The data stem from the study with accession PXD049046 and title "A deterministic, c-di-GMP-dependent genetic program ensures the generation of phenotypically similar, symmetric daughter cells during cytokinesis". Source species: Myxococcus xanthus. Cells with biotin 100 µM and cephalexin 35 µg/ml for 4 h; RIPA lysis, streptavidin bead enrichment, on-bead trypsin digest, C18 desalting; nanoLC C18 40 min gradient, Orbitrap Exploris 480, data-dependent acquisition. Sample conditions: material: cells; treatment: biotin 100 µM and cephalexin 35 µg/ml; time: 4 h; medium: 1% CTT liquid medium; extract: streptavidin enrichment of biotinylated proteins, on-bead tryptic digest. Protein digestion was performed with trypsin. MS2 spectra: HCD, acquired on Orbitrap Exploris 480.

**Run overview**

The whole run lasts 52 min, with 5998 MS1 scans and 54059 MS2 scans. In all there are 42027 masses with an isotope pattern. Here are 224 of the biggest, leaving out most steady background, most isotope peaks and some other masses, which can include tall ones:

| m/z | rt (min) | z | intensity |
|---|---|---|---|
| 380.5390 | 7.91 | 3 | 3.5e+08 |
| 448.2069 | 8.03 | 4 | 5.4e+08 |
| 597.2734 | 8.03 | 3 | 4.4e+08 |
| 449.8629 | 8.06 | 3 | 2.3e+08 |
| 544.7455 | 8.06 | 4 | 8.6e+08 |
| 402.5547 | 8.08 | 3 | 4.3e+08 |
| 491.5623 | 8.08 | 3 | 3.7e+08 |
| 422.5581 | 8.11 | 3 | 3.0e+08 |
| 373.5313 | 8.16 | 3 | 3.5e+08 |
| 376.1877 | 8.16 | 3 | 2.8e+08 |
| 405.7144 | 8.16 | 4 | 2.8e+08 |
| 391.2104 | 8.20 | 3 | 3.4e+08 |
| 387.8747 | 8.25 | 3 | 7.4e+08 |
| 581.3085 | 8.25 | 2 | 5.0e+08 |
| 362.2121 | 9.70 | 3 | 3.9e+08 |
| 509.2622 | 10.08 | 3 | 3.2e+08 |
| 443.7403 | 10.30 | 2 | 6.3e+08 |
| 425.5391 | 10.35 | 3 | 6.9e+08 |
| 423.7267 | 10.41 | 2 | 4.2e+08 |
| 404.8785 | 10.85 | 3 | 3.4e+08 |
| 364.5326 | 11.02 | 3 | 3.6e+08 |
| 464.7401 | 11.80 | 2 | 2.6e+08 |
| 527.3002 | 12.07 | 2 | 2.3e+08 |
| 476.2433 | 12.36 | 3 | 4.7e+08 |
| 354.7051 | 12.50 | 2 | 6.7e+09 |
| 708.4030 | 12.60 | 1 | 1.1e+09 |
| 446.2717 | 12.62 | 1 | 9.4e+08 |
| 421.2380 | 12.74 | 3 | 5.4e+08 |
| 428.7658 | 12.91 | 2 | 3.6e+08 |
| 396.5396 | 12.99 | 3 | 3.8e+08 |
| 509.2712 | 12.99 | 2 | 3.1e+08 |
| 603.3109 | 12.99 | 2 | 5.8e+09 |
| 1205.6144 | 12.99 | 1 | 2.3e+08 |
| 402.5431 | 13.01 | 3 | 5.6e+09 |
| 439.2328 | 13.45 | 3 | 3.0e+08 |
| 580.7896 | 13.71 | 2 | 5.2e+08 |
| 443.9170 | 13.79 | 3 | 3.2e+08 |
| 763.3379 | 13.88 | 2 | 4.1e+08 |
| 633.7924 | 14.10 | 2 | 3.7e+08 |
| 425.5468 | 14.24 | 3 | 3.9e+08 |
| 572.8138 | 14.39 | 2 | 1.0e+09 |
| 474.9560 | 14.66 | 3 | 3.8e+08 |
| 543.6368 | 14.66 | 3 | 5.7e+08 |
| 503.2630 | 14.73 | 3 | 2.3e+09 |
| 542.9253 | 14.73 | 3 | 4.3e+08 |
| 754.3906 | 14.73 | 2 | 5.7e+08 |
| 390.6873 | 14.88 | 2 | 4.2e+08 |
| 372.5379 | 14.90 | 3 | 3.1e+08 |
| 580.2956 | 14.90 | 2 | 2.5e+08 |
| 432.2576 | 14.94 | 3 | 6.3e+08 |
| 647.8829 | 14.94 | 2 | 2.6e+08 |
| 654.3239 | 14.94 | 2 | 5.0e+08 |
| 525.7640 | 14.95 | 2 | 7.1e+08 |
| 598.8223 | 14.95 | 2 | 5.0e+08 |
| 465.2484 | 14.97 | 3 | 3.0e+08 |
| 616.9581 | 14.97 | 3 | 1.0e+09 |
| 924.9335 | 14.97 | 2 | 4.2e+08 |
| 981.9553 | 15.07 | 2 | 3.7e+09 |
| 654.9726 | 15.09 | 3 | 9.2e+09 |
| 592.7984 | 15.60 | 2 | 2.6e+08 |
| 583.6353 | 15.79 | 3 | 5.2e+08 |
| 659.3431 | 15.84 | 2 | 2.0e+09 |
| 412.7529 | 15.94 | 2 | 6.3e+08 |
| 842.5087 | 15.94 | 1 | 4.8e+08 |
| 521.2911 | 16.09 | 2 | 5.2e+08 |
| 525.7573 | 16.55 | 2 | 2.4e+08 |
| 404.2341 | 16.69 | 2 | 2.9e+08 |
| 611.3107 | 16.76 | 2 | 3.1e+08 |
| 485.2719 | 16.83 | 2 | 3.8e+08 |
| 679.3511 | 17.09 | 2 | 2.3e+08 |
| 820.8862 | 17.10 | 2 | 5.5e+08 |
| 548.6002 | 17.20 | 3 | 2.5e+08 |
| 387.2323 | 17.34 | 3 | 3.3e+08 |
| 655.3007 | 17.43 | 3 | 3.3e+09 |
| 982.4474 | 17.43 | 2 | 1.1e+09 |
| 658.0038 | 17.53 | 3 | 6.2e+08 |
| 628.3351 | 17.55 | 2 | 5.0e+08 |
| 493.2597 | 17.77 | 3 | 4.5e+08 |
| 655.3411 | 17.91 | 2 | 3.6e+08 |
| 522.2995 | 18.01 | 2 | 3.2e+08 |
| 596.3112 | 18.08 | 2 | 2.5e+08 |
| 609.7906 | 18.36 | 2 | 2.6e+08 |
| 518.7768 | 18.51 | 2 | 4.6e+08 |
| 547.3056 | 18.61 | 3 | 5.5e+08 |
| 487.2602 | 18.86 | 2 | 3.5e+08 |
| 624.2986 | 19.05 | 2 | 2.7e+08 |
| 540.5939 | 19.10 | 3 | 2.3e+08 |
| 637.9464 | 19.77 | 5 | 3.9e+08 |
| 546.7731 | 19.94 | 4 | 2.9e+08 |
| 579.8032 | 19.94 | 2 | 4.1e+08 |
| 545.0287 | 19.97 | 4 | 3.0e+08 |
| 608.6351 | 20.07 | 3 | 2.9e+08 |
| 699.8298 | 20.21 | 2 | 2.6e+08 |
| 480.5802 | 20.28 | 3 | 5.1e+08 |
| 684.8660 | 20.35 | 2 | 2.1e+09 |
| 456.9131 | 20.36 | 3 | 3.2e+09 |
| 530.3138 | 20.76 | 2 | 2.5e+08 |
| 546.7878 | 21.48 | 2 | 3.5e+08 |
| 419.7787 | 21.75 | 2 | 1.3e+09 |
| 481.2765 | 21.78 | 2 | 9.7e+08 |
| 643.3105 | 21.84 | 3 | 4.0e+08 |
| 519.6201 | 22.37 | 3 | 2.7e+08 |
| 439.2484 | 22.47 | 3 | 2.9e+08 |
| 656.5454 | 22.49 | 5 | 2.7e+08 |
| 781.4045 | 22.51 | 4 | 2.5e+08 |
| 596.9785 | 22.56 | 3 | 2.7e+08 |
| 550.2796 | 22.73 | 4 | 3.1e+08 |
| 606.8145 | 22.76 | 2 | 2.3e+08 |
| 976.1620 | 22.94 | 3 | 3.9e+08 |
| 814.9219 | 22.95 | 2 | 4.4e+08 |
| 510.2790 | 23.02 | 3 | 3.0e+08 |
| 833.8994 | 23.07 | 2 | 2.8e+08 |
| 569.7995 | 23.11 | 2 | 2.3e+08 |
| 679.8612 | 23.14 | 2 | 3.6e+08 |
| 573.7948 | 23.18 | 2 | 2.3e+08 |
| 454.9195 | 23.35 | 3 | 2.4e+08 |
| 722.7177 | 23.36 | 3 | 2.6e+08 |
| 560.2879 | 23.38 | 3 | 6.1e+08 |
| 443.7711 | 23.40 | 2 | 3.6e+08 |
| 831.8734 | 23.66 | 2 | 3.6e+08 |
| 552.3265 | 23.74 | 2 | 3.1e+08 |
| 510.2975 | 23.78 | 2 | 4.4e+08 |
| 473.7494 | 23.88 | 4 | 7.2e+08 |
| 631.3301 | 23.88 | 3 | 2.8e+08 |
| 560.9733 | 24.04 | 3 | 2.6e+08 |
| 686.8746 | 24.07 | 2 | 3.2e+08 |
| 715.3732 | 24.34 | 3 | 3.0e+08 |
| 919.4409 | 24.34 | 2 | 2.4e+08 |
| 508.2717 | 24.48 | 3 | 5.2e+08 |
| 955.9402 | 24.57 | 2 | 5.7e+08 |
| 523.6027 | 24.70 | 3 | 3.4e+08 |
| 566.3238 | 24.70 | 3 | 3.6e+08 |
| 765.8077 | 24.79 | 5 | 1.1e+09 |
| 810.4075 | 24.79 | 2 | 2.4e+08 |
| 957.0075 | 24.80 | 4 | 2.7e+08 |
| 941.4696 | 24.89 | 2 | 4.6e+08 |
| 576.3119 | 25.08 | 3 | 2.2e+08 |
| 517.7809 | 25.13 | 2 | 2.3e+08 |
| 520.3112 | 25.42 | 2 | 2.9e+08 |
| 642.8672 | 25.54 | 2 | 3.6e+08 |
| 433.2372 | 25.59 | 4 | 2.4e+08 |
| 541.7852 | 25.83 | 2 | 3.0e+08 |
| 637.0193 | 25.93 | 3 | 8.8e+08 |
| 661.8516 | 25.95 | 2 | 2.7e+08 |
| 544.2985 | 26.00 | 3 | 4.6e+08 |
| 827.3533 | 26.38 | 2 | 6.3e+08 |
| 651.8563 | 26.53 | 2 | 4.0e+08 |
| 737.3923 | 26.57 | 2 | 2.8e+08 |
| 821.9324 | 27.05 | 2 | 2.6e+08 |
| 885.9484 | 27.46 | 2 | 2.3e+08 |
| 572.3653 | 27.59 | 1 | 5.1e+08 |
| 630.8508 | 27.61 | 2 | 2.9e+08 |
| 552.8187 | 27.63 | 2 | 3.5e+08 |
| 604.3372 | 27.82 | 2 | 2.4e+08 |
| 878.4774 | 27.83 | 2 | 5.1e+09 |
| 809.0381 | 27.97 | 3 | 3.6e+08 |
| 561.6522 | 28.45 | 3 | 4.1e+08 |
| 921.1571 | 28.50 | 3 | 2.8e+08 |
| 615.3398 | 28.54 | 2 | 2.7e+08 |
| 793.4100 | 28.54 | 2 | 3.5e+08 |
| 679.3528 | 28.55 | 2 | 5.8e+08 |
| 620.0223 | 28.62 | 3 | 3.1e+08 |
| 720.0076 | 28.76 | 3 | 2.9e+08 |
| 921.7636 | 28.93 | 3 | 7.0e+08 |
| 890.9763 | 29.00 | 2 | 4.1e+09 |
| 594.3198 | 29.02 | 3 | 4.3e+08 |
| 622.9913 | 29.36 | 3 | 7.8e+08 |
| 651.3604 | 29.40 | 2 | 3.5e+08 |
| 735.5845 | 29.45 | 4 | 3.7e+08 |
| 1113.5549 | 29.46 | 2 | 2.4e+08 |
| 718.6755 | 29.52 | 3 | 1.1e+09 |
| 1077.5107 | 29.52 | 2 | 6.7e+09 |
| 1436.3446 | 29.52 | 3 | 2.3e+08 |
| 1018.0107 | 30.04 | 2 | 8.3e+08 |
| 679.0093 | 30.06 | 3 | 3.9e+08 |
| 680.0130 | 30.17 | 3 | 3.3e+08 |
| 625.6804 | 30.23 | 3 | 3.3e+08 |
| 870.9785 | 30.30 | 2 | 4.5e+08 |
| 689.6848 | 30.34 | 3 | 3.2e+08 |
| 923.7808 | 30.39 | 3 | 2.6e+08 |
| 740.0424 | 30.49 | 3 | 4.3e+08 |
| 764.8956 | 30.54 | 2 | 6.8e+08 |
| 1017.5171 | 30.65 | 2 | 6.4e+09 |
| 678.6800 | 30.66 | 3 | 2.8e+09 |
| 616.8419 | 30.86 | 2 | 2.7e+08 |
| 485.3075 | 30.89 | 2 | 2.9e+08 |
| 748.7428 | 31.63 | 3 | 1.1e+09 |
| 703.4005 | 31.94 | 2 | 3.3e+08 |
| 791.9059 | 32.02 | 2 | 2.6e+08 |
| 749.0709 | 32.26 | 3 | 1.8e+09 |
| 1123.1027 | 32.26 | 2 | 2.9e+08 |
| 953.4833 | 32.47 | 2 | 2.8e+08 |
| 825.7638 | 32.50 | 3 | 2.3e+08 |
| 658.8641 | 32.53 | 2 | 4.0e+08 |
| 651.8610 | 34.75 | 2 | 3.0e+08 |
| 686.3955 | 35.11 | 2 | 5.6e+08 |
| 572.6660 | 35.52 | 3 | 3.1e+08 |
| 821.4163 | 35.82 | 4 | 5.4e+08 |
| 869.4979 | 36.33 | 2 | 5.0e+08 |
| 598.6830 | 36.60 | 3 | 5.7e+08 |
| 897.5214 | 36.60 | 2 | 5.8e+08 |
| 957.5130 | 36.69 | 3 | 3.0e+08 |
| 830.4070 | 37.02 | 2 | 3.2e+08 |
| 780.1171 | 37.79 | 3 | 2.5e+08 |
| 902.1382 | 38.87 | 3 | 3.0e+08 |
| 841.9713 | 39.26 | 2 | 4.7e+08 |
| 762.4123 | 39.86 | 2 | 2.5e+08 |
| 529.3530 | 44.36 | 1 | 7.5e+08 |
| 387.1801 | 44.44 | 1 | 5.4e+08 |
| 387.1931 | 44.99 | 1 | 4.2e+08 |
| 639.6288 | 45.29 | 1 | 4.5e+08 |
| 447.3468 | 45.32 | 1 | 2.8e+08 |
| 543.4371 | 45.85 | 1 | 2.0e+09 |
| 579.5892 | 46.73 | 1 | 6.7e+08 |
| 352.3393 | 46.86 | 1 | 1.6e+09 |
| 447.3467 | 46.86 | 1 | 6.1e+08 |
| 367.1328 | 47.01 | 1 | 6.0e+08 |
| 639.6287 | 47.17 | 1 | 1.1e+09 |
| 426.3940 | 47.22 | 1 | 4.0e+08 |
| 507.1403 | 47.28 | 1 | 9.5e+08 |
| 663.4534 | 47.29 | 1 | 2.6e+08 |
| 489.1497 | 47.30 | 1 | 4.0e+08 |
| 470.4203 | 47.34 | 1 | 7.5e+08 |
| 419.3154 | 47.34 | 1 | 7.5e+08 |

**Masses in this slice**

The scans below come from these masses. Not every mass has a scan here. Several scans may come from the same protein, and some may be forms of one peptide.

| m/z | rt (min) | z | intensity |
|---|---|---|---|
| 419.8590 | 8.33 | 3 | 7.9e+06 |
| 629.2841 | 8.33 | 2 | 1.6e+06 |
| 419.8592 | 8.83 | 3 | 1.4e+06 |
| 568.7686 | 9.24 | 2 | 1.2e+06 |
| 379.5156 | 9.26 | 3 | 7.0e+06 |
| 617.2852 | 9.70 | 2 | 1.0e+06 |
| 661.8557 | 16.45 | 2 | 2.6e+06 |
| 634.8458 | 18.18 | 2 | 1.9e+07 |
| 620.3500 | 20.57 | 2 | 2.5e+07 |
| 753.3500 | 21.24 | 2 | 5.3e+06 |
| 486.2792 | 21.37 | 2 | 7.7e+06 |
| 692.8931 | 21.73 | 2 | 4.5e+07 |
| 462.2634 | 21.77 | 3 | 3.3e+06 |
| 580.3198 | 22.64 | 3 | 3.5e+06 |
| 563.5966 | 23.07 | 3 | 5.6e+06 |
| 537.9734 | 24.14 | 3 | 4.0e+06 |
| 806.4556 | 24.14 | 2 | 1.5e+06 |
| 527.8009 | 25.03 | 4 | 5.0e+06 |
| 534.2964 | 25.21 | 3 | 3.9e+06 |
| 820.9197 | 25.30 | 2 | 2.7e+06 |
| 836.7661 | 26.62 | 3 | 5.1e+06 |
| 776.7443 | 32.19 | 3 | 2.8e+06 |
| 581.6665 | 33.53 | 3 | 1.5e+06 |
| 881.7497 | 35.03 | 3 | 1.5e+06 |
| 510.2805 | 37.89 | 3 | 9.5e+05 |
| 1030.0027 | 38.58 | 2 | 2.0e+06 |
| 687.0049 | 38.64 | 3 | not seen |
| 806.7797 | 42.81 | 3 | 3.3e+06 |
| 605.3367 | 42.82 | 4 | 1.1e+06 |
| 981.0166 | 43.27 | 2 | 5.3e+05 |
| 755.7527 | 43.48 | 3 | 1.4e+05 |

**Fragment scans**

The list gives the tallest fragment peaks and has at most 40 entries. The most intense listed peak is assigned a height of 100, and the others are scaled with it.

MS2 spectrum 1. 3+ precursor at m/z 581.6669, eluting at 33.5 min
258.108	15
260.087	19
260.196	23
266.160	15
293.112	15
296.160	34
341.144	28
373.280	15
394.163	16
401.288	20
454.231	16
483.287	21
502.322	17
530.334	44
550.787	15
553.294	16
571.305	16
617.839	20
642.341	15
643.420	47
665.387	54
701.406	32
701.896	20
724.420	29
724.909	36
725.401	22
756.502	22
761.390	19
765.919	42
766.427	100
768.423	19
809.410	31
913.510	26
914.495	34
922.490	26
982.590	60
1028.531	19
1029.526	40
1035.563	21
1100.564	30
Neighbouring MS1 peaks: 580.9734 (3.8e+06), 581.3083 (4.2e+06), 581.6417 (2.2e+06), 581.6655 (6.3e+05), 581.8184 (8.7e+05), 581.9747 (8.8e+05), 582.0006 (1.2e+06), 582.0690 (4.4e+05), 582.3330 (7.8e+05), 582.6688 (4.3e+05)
Identified fragments: 296.160 [b3]; 401.288 [y3]; 483.287 [y8-NH3++]; 530.334 [y4]; 550.787 [b10++]; 643.420 [y5]; 724.420 [y12++]; 756.502 [y6]; 761.390 [b7]; 982.590 [y8]; 1100.564 [b10]
Proposed sequence: [Gln->pyro-Glu]-QALAEHKPELLELLR
Chance of being right: 90%
From: Non-ribosomal peptide synthetase (MXAN_4296, Q1D4F2)
Apparently also in the isolation window: VIDGSVAADFTYEIIK/3 at m/z 580.97, with 260.196 [y2]; 373.280 [y3]; 502.322 [y4]; 571.305 [b6]; 665.387 [y5]; 913.510 [y7]; 1028.531 [y8]

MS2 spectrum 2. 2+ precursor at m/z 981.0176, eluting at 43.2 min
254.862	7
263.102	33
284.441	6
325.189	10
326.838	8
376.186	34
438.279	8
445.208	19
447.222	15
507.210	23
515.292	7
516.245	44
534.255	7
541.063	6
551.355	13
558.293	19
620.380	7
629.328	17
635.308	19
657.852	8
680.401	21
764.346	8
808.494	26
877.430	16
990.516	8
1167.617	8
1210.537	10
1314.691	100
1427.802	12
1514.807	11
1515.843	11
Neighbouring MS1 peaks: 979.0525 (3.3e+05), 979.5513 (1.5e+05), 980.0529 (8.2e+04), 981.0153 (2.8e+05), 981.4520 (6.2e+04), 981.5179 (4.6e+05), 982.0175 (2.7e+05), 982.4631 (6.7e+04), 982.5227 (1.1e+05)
Identified fragments: 263.102 [b2]; 325.189 [internal IPN]; 376.186 [b3]; 447.222 [b4]; 507.210 [y4]; 516.245 [b5-H2O]; 534.255 [b5]; 551.355 [internal PNLLL]; 629.328 [b6-H2O]; 635.308 [y5]; 657.852 [y11++]; 680.401 [internal PNLLLE]; 764.346 [y6]; 877.430 [y7]; 990.516 [y8]; 1314.691 [y11]; 1514.807 [y13]
Proposed sequence: DFLASIPNLLLEKPFDE
Chance of being right: 99%
From: histidine kinase (MXAN_0195, Q1DFU6)

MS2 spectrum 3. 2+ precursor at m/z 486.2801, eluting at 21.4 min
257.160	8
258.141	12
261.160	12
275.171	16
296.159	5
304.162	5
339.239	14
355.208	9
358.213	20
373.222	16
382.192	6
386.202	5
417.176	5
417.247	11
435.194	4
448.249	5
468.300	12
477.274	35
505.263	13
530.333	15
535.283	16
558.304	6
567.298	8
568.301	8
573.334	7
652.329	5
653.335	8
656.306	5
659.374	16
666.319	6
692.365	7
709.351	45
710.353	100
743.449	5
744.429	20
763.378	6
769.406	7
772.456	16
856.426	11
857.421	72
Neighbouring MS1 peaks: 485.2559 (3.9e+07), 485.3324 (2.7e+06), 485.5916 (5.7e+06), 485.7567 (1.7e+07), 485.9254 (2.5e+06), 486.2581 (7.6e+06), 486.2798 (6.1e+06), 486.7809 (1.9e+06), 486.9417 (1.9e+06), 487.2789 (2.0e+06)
Identified fragments: 296.159 [b3-NH3]; 304.162 [y2]; 417.247 [y3]; 477.274 [prec-H2O++]; 530.333 [y4]; 659.374 [y5]; 772.456 [y6]
Proposed sequence: QALELLER
Chance of being right: 99%
From: histidine kinase (MXAN_0195, Q1DFU6)
Apparently also in the isolation window: IFGFTEQK/2 at m/z 485.25, with 261.160 [b2]; 275.171 [y2]; 505.263 [y4]; 652.329 [y5]; 709.351 [y6]; 856.426 [y7]

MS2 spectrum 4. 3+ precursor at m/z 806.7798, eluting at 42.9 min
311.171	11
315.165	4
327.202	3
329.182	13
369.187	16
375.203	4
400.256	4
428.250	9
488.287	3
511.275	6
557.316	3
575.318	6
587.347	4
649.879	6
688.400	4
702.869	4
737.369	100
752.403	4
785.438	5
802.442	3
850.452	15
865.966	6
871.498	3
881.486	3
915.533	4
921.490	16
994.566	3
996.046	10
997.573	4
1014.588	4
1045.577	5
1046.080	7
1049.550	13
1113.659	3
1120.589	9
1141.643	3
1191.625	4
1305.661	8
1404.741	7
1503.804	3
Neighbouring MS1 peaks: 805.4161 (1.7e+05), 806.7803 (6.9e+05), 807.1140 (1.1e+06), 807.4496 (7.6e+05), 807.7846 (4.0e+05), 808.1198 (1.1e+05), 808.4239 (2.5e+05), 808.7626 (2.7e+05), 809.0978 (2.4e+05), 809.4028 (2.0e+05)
Identified fragments: 311.171 [b3-H2O]; 315.165 [internal SQV]; 327.202 [internal NLV]; 329.182 [b3]; 369.187 [y7++]; 375.203 [internal QVF]; 400.256 [a4]; 428.250 [b4]; 488.287 [internal QVFL]; 511.275 [y5]; 575.318 [b5]; 688.400 [b6]; 702.869 [y14++]; 737.369 [y7]; 752.403 [y15++]; 802.442 [b7]; 850.452 [y8]; 865.966 [y17++]; 915.533 [b8]; 921.490 [y9]; 996.046 [y19++]; 997.573 [b9-NH3]; 1014.588 [b9]; 1045.577 [y20++]; 1046.080 [y20++ iso1]; 1049.550 [y10]; 1113.659 [b10]; 1120.589 [y11]; 1191.625 [y12]; 1305.661 [y13]; 1404.741 [y14]; 1503.804 [y15]
Proposed sequence: LSQVFLNLVVNAAQAIPEGAAHR
Chance of being right: 99%
From: histidine kinase (MXAN_0195, Q1DFU6)

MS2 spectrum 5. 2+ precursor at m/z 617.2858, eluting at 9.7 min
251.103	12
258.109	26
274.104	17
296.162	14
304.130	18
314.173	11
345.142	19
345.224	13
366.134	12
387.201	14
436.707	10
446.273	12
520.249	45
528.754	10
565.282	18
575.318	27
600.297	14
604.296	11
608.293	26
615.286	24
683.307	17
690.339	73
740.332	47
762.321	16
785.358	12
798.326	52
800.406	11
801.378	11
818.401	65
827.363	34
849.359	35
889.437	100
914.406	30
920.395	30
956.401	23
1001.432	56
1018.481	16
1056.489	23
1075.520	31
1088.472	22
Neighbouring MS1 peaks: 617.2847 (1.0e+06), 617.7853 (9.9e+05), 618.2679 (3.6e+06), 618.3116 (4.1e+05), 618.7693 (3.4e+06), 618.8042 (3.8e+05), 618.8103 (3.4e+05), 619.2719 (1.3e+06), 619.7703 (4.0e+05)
Identified fragments: 258.109 [internal GEA]; 274.104 [internal SGE]; 345.142 [b4]; 345.224 [y3]; 436.707 [y8-NH3++]; 446.273 [y4]; 575.318 [y5]; 608.293 [prec-H2O++]; 690.339 [y6]; 801.378 [y7-NH3]; 818.401 [y7]; 889.437 [y8]; 1018.481 [y9]; 1075.520 [y10]
Proposed sequence: ASGEAQDETGLR
Chance of being right: 99%
From: Non-ribosomal peptide synthetase (MXAN_4296, Q1D4F2)
Apparently also in the isolation window: EALASM[Oxidation]GGNPDR/2 at m/z 617.28, with 314.173 [b3]; 387.201 [y3]; 615.286 [y6]; 762.321 [y7]; 920.395 [y9]

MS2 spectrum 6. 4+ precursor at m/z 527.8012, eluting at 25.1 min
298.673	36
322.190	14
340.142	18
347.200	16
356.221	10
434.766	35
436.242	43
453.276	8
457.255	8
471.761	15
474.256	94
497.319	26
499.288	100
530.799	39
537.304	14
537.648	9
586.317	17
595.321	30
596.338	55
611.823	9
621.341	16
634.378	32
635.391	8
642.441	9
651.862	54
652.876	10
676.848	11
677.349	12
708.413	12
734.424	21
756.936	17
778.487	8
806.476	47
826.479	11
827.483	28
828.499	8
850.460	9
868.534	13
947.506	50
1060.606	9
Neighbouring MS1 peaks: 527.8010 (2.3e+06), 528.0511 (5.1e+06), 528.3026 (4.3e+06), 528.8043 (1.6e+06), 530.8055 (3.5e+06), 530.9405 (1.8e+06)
Identified fragments: 298.673 [b6++]; 347.200 [b7++]; 356.221 [internal LLE]; 474.256 [y8++]; 497.319 [y4]; 499.288 [b5]; 530.799 [y9++]; 537.304 [y14+++]; 586.317 [y10-H2O++]; 595.321 [y10++]; 596.338 [b6]; 634.378 [y5]; 651.862 [y11++]; 756.936 [y13++]; 778.487 [a8]; 806.476 [b8]; 850.460 [y7]; 947.506 [y8]
Proposed sequence: KLEGAPPLLELPTDHPRPK
Chance of being right: 99%
From: Non-ribosomal peptide synthetase (MXAN_4296, Q1D4F2)

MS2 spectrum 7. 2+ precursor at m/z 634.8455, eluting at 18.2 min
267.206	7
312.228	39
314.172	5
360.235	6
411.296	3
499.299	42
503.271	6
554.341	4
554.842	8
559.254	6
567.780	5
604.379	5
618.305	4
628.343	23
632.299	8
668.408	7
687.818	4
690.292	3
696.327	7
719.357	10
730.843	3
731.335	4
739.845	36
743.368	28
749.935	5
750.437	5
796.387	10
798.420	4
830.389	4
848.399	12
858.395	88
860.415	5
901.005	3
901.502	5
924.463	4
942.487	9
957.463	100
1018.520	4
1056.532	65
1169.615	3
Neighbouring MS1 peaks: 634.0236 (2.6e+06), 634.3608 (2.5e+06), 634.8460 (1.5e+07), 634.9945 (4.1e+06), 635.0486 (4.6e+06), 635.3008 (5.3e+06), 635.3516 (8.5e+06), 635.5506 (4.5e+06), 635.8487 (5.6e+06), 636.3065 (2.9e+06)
Identified fragments: 312.228 [b3]; 314.172 [internal VVD]; 411.296 [b4]; 499.299 [y5]; 628.343 [y6]; 743.368 [y7]; 858.395 [y8]; 957.463 [y9]; 1056.532 [y10]; 1169.615 [y11]
Proposed sequence: VLVVDDEPAVGR
Chance of being right: 99%
From: histidine kinase (MXAN_0195, Q1DFU6)

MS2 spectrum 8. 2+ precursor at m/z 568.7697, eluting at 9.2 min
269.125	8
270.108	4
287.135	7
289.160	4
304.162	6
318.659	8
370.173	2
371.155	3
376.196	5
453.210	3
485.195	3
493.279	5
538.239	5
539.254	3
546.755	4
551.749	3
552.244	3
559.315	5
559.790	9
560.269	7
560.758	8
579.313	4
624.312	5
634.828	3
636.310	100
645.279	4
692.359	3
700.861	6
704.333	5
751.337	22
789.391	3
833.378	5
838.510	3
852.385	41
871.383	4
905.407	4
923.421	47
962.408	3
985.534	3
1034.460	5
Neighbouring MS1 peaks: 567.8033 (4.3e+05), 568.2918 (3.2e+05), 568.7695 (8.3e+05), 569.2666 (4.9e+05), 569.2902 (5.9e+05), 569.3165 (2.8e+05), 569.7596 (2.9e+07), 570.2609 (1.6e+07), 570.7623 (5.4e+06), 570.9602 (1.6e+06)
Identified fragments: 287.135 [y2-NH3]; 304.162 [y2]; 645.279 [y5]; 704.333 [b6]; 833.378 [b7]; 871.383 [y7-NH3]; 962.408 [b8]
Proposed sequence: TFSRPDEER
Chance of being right: 90%
From: histidine kinase (MXAN_0195, Q1DFU6)
Apparently also in the isolation window: NTATDPYSGGR/2 at m/z 569.76, with 289.160 [y3]; 539.254 [y5]; 636.310 [y6]; 751.337 [y7]; 852.385 [y8]; 923.421 [y9]

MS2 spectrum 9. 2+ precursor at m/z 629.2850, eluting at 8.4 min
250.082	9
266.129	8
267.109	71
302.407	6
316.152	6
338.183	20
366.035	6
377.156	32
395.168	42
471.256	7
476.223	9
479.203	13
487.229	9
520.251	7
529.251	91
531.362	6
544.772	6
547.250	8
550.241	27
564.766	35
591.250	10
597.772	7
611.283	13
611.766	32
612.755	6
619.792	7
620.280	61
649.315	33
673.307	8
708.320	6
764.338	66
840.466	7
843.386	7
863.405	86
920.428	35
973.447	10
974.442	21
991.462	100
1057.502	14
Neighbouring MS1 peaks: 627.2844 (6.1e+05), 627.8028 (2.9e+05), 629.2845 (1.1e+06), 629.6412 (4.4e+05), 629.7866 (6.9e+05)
Identified fragments: 267.109 [b2]; 316.152 [y6-H2O++]; 377.156 [b3-H2O]; 395.168 [b3]; 476.223 [b4-H2O]; 479.203 [y4]; 487.229 [y9-H2O++]; 550.241 [y5]; 564.766 [y10++]; 591.250 [b5-H2O]; 620.280 [prec-H2O++]; 649.315 [y6]; 764.338 [y7]; 863.405 [y8]; 973.447 [y9-H2O]; 974.442 [y9-NH3]; 991.462 [y9]
Proposed sequence: EHQVDVAC[Carbamidomethyl]SGR
Chance of being right: 99%
From: histidine kinase (MXAN_0195, Q1DFU6)

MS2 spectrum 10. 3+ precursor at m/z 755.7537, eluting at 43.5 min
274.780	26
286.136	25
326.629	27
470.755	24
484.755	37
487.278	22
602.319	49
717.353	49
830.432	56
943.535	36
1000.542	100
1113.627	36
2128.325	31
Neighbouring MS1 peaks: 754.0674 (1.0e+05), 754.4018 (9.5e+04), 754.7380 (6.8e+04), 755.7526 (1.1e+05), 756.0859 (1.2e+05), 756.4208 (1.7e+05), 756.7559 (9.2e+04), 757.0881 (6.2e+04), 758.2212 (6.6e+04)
Identified fragments: 602.319 [y6]; 717.353 [y7]; 830.432 [y8]; 943.535 [y9]; 1000.542 [y10]; 1113.627 [y11]
Proposed sequence: QLEALGEQVALLGLIDGAALDR
Chance of being right: 90%
From: Non-ribosomal peptide synthetase (MXAN_4296, Q1D4F2)

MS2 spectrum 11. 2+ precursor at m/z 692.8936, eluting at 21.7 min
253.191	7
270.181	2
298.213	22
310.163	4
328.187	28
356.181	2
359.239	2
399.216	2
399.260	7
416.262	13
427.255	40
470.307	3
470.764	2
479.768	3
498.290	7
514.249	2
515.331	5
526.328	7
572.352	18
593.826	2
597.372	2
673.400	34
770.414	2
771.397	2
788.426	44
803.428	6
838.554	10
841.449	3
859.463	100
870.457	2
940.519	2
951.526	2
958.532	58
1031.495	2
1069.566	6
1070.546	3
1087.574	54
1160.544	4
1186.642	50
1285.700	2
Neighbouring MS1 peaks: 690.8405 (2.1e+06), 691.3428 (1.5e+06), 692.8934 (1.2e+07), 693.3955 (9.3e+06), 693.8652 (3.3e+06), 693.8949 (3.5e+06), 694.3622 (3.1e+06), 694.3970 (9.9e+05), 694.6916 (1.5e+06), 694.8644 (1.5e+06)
Identified fragments: 270.181 [internal VGI]; 298.213 [b3]; 328.187 [internal VVE]; 359.239 [y3]; 399.260 [a4]; 416.262 [y4]; 427.255 [b4]; 470.764 [y10-H2O++]; 479.768 [y10++]; 515.331 [y5]; 526.328 [b5]; 572.352 [y6]; 593.826 [y12++]; 673.400 [y7]; 770.414 [y8-H2O]; 771.397 [y8-NH3]; 788.426 [y8]; 841.449 [y9-H2O]; 859.463 [y9]; 870.457 [b9]; 940.519 [y10-H2O]; 958.532 [y10]; 1069.566 [y11-H2O]; 1070.546 [y11-NH3]; 1087.574 [y11]; 1186.642 [y12]
Proposed sequence: VVVEVADTGVGIAR
Chance of being right: 99%
From: histidine kinase (MXAN_0195, Q1DFU6)

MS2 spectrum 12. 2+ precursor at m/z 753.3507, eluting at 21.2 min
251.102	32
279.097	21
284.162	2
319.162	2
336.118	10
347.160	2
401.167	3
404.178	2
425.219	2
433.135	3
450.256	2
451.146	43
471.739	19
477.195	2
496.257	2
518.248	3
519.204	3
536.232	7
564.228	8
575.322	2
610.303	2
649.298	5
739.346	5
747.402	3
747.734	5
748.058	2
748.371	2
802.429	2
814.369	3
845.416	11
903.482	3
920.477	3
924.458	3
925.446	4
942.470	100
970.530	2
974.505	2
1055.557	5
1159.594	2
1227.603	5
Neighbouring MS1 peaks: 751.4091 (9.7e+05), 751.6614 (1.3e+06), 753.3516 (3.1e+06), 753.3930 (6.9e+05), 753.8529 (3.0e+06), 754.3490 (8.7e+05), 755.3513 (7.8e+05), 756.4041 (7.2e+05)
Identified fragments: 251.102 [a2]; 279.097 [b2]; 336.118 [b3]; 425.219 [internal PPVM]; 433.135 [b4-H2O]; 451.146 [b4]; 471.739 [y9++]; 496.257 [internal PPVMA]; 536.232 [a5]; 564.228 [b5]; 610.303 [internal PPVMAN]; 649.298 [y6]; 748.371 [y7]; 845.416 [y8]; 924.458 [y9-H2O]; 925.446 [y9-NH3]; 942.470 [y9]; 1055.557 [y10]; 1227.603 [y12]
Proposed sequence: DYGDIPPVMANEGK
Chance of being right: 99%
From: histidine kinase (MXAN_0195, Q1DFU6)

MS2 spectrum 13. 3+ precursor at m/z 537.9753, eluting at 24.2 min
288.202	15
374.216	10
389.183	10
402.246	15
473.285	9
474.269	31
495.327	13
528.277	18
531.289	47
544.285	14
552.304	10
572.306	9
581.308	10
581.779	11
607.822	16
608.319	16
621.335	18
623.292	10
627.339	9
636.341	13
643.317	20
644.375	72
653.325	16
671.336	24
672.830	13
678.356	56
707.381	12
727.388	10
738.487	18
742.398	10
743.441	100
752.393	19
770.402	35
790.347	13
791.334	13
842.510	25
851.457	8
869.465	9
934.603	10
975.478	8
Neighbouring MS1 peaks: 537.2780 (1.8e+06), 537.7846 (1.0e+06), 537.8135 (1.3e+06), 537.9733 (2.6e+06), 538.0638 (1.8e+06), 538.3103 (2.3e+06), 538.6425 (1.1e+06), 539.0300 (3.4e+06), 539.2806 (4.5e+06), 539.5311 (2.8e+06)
Identified fragments: 288.202 [y2]; 402.246 [y3]; 531.289 [y4]; 644.375 [y5]; 653.325 [b6-H2O]; 671.336 [b6]; 743.441 [y6]; 752.393 [b7-H2O]; 770.402 [b7]; 842.510 [y7]; 851.457 [b8-H2O]; 869.465 [b8]
Proposed sequence: ELKDGQVVVLENLR
Chance of being right: 99%
From: Phosphoglycerate kinase (pgk, A0A7Y4IEC7)
Apparently also in the isolation window: RTGSAAMDLAYVAAGR/3 at m/z 537.28, with 374.216 [y4]; 473.285 [y5]; 544.285 [b6]; 707.381 [y7]; 790.347 [b8]

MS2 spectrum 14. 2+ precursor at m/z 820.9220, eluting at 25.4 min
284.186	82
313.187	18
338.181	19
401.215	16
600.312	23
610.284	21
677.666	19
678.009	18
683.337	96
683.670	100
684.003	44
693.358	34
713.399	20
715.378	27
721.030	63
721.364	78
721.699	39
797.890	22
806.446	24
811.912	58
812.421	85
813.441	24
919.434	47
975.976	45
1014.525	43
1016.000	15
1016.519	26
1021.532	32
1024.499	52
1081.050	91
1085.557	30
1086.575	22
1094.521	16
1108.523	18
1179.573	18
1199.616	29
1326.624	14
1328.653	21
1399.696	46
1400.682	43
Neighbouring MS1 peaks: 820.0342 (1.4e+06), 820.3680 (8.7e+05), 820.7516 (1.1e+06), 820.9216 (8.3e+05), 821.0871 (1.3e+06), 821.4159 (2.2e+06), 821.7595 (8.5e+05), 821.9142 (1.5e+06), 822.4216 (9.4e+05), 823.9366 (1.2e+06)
Identified fragments: 313.187 [b3]; 338.181 [y2]; 600.312 [y4]; 610.284 [b6-NH3]; 713.399 [y5]; 811.912 [prec-H2O++]; 1014.525 [y8]; 1024.499 [b10-NH3]; 1085.557 [y9]; 1199.616 [y10]; 1328.653 [y11]; 1399.696 [y12]
Proposed sequence: QLAENASDVLYVYR
Chance of being right: 90%
From: histidine kinase (MXAN_0195, Q1DFU6)

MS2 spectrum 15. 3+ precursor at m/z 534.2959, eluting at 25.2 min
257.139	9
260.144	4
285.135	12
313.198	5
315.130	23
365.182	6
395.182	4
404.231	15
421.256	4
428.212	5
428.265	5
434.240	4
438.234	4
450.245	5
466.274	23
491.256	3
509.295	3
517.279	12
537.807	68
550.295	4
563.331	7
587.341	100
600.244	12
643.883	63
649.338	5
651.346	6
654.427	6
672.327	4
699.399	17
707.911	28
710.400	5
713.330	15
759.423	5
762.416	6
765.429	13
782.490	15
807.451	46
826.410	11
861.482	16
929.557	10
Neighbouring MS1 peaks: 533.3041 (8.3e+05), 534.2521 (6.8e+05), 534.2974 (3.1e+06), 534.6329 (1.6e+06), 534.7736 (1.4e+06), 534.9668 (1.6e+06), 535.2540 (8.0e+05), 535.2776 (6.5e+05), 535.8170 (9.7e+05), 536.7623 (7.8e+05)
Identified fragments: 313.198 [internal VGR]; 315.130 [b3]; 404.231 [y3-NH3]; 421.256 [y3]; 428.212 [b4]; 509.295 [y8++]; 537.807 [y9++]; 550.295 [y4]; 587.341 [y10++]; 643.883 [y11++]; 651.346 [y5]; 699.399 [y12-NH3++]; 707.911 [y12++]; 765.429 [y13++]; 861.482 [y7]
Proposed sequence: ADQLVGRPLTEFVR
Chance of being right: 99%
From: histidine kinase (MXAN_0195, Q1DFU6)

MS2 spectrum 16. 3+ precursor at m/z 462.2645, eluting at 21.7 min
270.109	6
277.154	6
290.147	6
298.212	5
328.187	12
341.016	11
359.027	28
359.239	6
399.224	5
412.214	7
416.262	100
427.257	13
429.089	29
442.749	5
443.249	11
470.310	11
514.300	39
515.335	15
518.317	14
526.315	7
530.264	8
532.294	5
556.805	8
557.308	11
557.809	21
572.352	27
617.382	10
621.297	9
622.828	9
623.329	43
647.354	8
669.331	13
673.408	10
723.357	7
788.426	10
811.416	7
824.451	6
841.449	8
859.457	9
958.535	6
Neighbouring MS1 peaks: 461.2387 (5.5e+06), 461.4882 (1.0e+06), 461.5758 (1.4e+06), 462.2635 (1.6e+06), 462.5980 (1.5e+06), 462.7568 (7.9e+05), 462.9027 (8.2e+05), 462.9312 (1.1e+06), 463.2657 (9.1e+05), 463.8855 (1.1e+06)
The same neutral mass as scan 11, at another charge and at about the same time. Recurring here: scan 11's y3, y4, y5, y6, y7, y8, y9 and y10.
Identified fragments: 298.212 [b3]; 328.187 [internal VVE]; 359.239 [y3]; 399.224 [internal VEVA]; 416.262 [y4]; 427.257 [b4]; 515.335 [y5]; 526.315 [b5]; 572.352 [y6]; 673.408 [y7]; 788.426 [y8]; 841.449 [y9-H2O]; 859.457 [y9]; 958.535 [y10]
Proposed sequence: VVVEVADTGVGIAR
Chance of being right: 99%
From: histidine kinase (MXAN_0195, Q1DFU6)

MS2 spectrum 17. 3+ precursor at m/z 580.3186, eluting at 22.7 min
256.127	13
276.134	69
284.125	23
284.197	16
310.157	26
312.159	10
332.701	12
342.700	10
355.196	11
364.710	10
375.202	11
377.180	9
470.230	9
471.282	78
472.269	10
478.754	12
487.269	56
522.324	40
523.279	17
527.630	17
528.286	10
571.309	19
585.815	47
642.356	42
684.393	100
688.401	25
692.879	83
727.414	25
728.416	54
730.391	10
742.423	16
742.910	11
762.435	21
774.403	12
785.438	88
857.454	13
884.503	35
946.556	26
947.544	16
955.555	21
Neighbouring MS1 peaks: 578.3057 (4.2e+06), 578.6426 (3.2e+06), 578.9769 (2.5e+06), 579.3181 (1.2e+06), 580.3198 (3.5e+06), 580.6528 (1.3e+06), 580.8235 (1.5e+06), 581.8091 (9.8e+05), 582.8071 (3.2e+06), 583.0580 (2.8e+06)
Identified fragments: 256.127 [b3]; 355.196 [b4]; 471.282 [y8++]; 527.630 [y15+++]; 585.815 [y11++]; 642.356 [y12++]; 692.879 [y13++]; 742.423 [y14++]; 774.403 [b16-NH3++]
Proposed sequence: TGPVTIGGDPLVDSVRR
Chance of being right: 90%
From: Non-ribosomal peptide synthetase (MXAN_4296, Q1D4F2)

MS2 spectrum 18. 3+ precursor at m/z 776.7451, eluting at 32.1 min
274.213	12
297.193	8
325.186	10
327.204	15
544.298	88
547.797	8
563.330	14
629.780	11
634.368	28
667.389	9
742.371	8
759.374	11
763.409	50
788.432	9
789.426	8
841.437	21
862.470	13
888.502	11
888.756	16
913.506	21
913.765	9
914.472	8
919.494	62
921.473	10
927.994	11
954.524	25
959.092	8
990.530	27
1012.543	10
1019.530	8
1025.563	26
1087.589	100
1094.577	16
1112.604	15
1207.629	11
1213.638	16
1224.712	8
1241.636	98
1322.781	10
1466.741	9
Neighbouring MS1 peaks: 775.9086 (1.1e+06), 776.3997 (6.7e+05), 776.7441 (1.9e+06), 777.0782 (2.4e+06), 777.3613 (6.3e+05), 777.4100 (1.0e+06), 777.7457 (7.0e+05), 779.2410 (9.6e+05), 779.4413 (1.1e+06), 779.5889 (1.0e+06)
Identified fragments: 325.186 [internal PAGV]; 544.298 [y10++]; 547.797 [b10-H2O++]; 563.330 [y4]; 634.368 [y5]; 742.371 [b6]; 763.409 [y6]; 841.437 [b7]; 862.470 [y7]; 919.494 [y8]; 927.994 [y17-NH3++]; 954.524 [b8]; 990.530 [y9]; 1025.563 [b9]; 1087.589 [y10]; 1094.577 [b10-H2O]; 1213.638 [a11]; 1241.636 [b11]; 1466.741 [b14]
Proposed sequence: VLDEREVLASEPAGVEAFLQR
Chance of being right: 99%
From: Non-ribosomal peptide synthetase (MXAN_4296, Q1D4F2)

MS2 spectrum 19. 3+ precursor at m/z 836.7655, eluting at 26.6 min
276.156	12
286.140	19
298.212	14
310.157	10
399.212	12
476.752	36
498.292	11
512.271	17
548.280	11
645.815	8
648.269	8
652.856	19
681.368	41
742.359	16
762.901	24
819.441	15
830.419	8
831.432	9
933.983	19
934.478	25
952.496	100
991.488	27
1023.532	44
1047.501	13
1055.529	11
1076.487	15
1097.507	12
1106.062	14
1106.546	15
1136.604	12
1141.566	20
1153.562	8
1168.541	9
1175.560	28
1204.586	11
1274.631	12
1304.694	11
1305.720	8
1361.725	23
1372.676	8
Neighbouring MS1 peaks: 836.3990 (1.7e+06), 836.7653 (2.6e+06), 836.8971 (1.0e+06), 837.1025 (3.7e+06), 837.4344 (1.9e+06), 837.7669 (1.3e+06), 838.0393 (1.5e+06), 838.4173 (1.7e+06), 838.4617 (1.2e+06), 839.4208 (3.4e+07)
Identified fragments: 286.140 [internal GDL]; 298.212 [b3]; 476.752 [y10++]; 512.271 [y11++]; 548.280 [y6]; 652.856 [y14++]; 681.368 [y15++]; 742.359 [y8]; 762.901 [y16++]; 819.441 [y17++]; 933.983 [y20++]; 934.478 [y10-H2O]; 952.496 [y10]; 991.488 [y21++]; 1023.532 [y11]; 1055.529 [y22++]; 1141.566 [y24++]; 1204.586 [b12]; 1361.725 [y15]; 1372.676 [b14]
Proposed sequence: LLATQDGGDLYGPALAPLGHASGASR
Chance of being right: 99%
From: histidine kinase (MXAN_0195, Q1DFU6)

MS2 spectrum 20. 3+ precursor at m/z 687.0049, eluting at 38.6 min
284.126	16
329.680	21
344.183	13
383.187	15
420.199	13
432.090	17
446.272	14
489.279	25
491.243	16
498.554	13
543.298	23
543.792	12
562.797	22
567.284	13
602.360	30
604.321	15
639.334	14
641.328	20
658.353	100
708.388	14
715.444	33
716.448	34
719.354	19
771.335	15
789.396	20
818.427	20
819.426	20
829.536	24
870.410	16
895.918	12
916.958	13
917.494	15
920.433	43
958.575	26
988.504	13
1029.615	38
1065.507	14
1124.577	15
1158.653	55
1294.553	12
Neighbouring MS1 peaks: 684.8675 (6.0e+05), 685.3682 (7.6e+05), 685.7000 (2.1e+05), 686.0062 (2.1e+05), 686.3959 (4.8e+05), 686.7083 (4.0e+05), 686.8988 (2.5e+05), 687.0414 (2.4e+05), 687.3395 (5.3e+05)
Identified fragments: 284.126 [internal PDA]; 329.680 [y6++]; 446.272 [y4]; 641.328 [y6-NH3]; 658.353 [y6]; 789.396 [y7]; 920.433 [y8]; 1294.553 [y11]
Proposed sequence: GLVPDAVLC[Carbamidomethyl]DVMMPDLTGR
Chance of being right: 90%
From: histidine kinase (MXAN_0195, Q1DFU6)
Apparently also in the isolation window: TLEAEILLSAVGR/2 at m/z 686.40, with 344.183 [b3]; 489.279 [y5]; 602.360 [y6]; 715.444 [y7]

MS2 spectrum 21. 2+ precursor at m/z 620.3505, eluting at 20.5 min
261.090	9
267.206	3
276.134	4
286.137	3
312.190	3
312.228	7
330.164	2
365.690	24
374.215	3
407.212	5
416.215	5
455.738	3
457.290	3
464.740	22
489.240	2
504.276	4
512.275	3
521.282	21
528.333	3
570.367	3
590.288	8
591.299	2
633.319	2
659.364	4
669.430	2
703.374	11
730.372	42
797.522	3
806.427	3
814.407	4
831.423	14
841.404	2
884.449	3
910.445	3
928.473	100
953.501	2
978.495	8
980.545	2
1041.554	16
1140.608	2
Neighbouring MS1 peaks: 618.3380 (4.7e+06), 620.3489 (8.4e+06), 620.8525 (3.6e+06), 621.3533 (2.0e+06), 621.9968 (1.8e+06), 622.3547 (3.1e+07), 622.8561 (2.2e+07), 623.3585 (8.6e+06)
Identified fragments: 312.190 [internal LPT]; 312.228 [b3]; 330.164 [internal ETV]; 365.690 [y6++]; 407.212 [y7-H2O++]; 416.215 [y7++]; 455.738 [y8-H2O++]; 464.740 [y8++]; 504.276 [y4]; 512.275 [y9-H2O++]; 521.282 [y9++]; 633.319 [y5]; 730.372 [y6]; 831.423 [y7]; 928.473 [y8]; 1041.554 [y9]
Proposed sequence: VVLPTPETVER
Chance of being right: 99%
From: histidine kinase (MXAN_0195, Q1DFU6)
Apparently also in the isolation window: MEFQLTDAQR/2 at m/z 619.79, with 261.090 [b2]; 374.215 [y3]; 489.240 [y4]; 590.288 [y5]; 703.374 [y6]; 978.495 [y8]

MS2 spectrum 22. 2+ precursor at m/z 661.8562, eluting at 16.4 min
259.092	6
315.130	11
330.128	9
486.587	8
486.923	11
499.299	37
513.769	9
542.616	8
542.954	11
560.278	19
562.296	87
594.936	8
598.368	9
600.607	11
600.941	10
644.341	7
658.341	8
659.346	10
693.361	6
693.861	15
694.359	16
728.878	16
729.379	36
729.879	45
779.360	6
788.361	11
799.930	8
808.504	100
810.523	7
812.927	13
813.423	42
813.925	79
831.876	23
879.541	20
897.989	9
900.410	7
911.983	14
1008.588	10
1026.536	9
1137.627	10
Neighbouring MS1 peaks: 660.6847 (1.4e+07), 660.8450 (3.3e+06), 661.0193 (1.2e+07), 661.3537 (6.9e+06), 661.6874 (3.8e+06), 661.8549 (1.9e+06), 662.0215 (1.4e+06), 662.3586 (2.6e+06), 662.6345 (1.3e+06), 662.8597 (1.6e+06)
Identified fragments: 315.130 [b3]; 330.128 [internal EEA]; 499.299 [y4]; 598.368 [y5]; 808.504 [y7]; 879.541 [y8]; 1008.588 [y9]; 1137.627 [y10]
Proposed sequence: GQEEAPIVPVQR
Chance of being right: 99%
From: Non-ribosomal peptide synthetase (MXAN_4296, Q1D4F2)

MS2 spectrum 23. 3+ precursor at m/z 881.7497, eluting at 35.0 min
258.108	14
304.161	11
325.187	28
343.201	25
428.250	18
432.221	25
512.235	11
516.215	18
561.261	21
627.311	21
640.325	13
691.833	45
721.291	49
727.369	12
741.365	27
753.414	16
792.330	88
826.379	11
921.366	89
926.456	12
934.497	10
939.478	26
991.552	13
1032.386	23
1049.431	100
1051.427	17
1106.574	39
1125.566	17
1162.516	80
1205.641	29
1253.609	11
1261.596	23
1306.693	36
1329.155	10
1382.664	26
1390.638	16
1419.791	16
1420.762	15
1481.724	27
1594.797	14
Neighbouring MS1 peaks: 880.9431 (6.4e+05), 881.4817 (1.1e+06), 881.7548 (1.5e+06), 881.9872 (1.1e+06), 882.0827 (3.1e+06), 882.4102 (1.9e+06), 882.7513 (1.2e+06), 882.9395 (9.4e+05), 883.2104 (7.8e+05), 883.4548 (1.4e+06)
Identified fragments: 258.108 [internal QE]; 304.161 [y2]; 428.250 [b4]; 432.221 [y4]; 512.235 [internal PDLGE]; 516.215 [y9-H2O++]; 561.261 [y5]; 627.311 [b11++]; 640.325 [b6]; 691.833 [b12++]; 721.291 [y6]; 741.365 [b13++]; 753.414 [b7]; 792.330 [y7]; 921.366 [y8]; 926.456 [b16++]; 939.478 [b9]; 1049.431 [y9]; 1125.566 [b10]; 1162.516 [y10]; 1253.609 [b11]; 1261.596 [y11]; 1382.664 [b12]; 1390.638 [y12]; 1481.724 [b13]; 1594.797 [b14]
Proposed sequence: LKGEPDLGEWQEVLQEAC[Carbamidomethyl]EGAER
Chance of being right: 99%
From: histidine kinase (MXAN_0195, Q1DFU6)

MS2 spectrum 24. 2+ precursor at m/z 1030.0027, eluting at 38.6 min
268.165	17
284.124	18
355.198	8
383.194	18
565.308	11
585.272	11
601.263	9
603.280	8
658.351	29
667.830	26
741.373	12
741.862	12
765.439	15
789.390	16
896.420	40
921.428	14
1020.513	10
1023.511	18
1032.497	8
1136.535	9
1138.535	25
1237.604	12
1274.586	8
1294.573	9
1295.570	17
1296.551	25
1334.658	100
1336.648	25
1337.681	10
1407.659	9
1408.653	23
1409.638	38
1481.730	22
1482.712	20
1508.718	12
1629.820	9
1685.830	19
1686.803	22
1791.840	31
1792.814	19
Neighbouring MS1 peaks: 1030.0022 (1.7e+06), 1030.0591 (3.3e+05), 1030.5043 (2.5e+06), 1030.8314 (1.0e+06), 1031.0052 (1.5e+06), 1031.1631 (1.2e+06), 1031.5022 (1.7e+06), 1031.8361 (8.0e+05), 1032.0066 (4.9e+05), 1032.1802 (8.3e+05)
Same neutral mass as scan 20, in a different charge state and at about the same time. The peaks in common include scan 20's y6, y7 and y11.
Identified fragments: 658.351 [y6]; 765.439 [b8]; 789.390 [y7]; 1294.573 [y11]; 1407.659 [y12]
Proposed sequence: GLVPDAVLC[Carbamidomethyl]DVMMPDLTGR
Chance of being right: 60%
From: histidine kinase (MXAN_0195, Q1DFU6), if the peptide is right
Apparently also in the isolation window: ATIANMAPEYGATIGFFPVDEESLNYLR/3 at m/z 1030.50, with 565.308 [y4]; 1023.511 [y8]; 1138.535 [y9]; 1237.604 [y10]; 1334.658 [y11]; 1481.730 [y12]

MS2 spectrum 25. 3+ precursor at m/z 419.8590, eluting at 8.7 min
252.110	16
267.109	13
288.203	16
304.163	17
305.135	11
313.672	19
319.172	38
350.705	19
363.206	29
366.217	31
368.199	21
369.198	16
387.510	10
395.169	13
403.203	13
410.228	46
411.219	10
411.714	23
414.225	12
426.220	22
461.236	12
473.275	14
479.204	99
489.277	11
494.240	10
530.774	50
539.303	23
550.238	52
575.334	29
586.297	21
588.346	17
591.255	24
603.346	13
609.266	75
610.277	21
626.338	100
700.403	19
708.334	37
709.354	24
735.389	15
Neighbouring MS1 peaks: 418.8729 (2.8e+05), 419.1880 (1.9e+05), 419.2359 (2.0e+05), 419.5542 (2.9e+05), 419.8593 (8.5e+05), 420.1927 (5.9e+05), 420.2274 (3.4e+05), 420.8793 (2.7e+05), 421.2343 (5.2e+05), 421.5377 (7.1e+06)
The same neutral mass as scan 9, in a different charge state and at about the same time. Shared peaks include that scan's b2, b3, y4 and y5.
Identified fragments: 267.109 [b2]; 305.135 [b5++]; 319.172 [y3]; 395.169 [b3]; 479.204 [y4]; 494.240 [b4]; 550.238 [y5]; 591.255 [b5-H2O]; 609.266 [b5]; 708.334 [b6]
Proposed sequence: EHQVDVAC[Carbamidomethyl]SGR
Chance of being right: 99%
From: histidine kinase (MXAN_0195, Q1DFU6)

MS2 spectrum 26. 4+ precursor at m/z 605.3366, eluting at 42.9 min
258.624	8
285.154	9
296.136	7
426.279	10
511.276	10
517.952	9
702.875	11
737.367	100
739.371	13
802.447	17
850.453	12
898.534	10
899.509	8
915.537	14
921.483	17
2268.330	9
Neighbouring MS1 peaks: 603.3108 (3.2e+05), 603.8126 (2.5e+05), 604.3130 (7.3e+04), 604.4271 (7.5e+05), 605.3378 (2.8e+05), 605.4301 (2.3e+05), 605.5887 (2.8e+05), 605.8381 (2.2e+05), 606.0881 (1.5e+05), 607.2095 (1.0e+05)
Same neutral mass as scan 4, at another charge and at about the same time. The peaks in common include scan 4's b7, b8, y5, y7, y8, y9 and y14++.
Identified fragments: 285.154 [internal VNA]; 511.276 [y5]; 702.875 [y14++]; 737.367 [y7]; 802.447 [b7]; 850.453 [y8]; 915.537 [b8]; 921.483 [y9]
Proposed sequence: LSQVFLNLVVNAAQAIPEGAAHR
Chance of being right: 90%
From: histidine kinase (MXAN_0195, Q1DFU6)

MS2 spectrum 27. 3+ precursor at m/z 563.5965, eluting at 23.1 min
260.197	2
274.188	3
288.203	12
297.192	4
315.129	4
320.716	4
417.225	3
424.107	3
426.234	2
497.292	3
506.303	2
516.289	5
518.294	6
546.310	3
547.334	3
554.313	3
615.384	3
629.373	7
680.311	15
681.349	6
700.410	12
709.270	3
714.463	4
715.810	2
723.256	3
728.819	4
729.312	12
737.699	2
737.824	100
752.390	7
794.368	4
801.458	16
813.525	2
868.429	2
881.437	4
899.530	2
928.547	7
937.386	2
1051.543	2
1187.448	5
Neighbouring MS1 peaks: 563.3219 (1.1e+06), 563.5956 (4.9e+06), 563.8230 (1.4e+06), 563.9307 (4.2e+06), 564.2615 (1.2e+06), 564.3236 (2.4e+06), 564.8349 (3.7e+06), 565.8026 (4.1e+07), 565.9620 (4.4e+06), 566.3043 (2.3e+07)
Identified fragments: no assignments
Proposed sequence: no peptide assigned
A peptide near this m/z would explain some peaks: GGPLTALVQNR/2 at m/z 563.32, with 426.234 [b5]; 516.289 [y4]; 629.373 [y5]; 700.410 [y6]; 801.458 [y7]

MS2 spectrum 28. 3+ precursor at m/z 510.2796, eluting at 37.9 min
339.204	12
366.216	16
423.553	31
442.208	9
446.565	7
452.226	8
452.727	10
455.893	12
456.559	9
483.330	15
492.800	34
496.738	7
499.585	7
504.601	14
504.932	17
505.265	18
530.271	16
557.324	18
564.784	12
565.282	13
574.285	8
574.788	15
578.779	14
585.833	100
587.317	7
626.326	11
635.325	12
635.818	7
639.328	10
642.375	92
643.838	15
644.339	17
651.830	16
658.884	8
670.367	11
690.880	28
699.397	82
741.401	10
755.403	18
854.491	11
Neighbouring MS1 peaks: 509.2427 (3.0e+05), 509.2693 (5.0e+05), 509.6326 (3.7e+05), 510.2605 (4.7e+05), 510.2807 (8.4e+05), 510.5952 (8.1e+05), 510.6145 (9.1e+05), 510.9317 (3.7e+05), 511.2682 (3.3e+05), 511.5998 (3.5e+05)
Identified fragments: 492.800 [y8++]; 504.601 [prec-NH3+++]; 504.932 [prec-NH3+++ iso1]; 505.265 [prec-NH3+++ iso2]; 557.324 [y9++]; 585.833 [y10++]; 642.375 [y11++]; 670.367 [y5-NH3]; 690.880 [y12-NH3++]; 699.397 [y12++]; 741.401 [y6-NH3]; 854.491 [y7-NH3]
Proposed sequence: MNLGELLAELNRR
Chance of being right: 90%
From: Non-ribosomal peptide synthetase (MXAN_4296, Q1D4F2)

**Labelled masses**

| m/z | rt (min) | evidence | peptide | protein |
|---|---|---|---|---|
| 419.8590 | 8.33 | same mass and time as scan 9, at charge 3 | EHQVDVAC[Carbamidomethyl]SGR | histidine kinase (Q1DFU6) |
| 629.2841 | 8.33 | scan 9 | EHQVDVAC[Carbamidomethyl]SGR | histidine kinase (Q1DFU6) |
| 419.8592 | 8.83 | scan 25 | EHQVDVAC[Carbamidomethyl]SGR | histidine kinase (Q1DFU6) |
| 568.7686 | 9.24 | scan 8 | TFSRPDEER | histidine kinase (Q1DFU6) |
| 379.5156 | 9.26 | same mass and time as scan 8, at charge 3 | TFSRPDEER | histidine kinase (Q1DFU6) |
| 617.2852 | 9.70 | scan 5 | ASGEAQDETGLR | Non-ribosomal peptide synthetase (Q1D4F2) |
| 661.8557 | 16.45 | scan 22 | GQEEAPIVPVQR | Non-ribosomal peptide synthetase (Q1D4F2) |
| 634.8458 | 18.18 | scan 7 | VLVVDDEPAVGR | histidine kinase (Q1DFU6) |
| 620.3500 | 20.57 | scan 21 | VVLPTPETVER | histidine kinase (Q1DFU6) |
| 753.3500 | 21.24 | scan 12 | DYGDIPPVMANEGK | histidine kinase (Q1DFU6) |
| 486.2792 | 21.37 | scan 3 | QALELLER | histidine kinase (Q1DFU6) |
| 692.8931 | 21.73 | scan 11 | VVVEVADTGVGIAR | histidine kinase (Q1DFU6) |
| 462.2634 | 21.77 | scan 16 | VVVEVADTGVGIAR | histidine kinase (Q1DFU6) |
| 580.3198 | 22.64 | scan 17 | TGPVTIGGDPLVDSVRR | Non-ribosomal peptide synthetase (Q1D4F2) |
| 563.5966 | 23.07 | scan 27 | not assigned | - |
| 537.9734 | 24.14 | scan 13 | ELKDGQVVVLENLR | pgk |
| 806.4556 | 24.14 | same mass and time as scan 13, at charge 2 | ELKDGQVVVLENLR | pgk |
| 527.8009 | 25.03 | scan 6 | KLEGAPPLLELPTDHPRPK | Non-ribosomal peptide synthetase (Q1D4F2) |
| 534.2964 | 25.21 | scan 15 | ADQLVGRPLTEFVR | histidine kinase (Q1DFU6) |
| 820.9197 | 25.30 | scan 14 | QLAENASDVLYVYR | histidine kinase (Q1DFU6) |
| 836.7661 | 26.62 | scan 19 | LLATQDGGDLYGPALAPLGHASGASR | histidine kinase (Q1DFU6) |
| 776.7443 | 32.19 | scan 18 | VLDEREVLASEPAGVEAFLQR | Non-ribosomal peptide synthetase (Q1D4F2) |
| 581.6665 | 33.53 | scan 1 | [Gln->pyro-Glu]-QALAEHKPELLELLR | Non-ribosomal peptide synthetase (Q1D4F2) |
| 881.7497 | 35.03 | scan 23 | LKGEPDLGEWQEVLQEAC[Carbamidomethyl]EGAER | histidine kinase (Q1DFU6) |
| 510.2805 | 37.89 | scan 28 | MNLGELLAELNRR | Non-ribosomal peptide synthetase (Q1D4F2) |
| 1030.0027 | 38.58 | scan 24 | GLVPDAVLC[Carbamidomethyl]DVMMPDLTGR (uncertain) | histidine kinase (Q1DFU6), if the peptide is right |
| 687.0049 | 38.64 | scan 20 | GLVPDAVLC[Carbamidomethyl]DVMMPDLTGR | histidine kinase (Q1DFU6) |
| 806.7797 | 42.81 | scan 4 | LSQVFLNLVVNAAQAIPEGAAHR | histidine kinase (Q1DFU6) |
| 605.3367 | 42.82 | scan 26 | LSQVFLNLVVNAAQAIPEGAAHR | histidine kinase (Q1DFU6) |
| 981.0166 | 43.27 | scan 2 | DFLASIPNLLLEKPFDE | histidine kinase (Q1DFU6) |
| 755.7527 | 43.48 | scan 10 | QLEALGEQVALLGLIDGAALDR | Non-ribosomal peptide synthetase (Q1D4F2) |

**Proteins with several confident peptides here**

- Scans 1, 5, 6, 10, 17, 18, 22 and 28: 8 peptides of Non-ribosomal peptide synthetase (MXAN_4296, Q1D4F2). These scans cover residues 1-13, 39-53, 58-69, 151-171, 268-286, 426-437, 1230-1251 and 1352-1368 of its 1435 residues.
- Scans 2, 3, 4, 7, 8, 9, 11, 12, 14, 15, 16, 19, 20, 21, 23, 25 and 26: 14 peptides of histidine kinase (MXAN_0195, Q1DFU6). These scans cover residues 169-194, 338-351, 500-513, 629-651, 661-669, 699-735, 750-763, 815-825, 844-855, 863-900 and 931-947 of its 967 residues. Scan 24 may belong here too.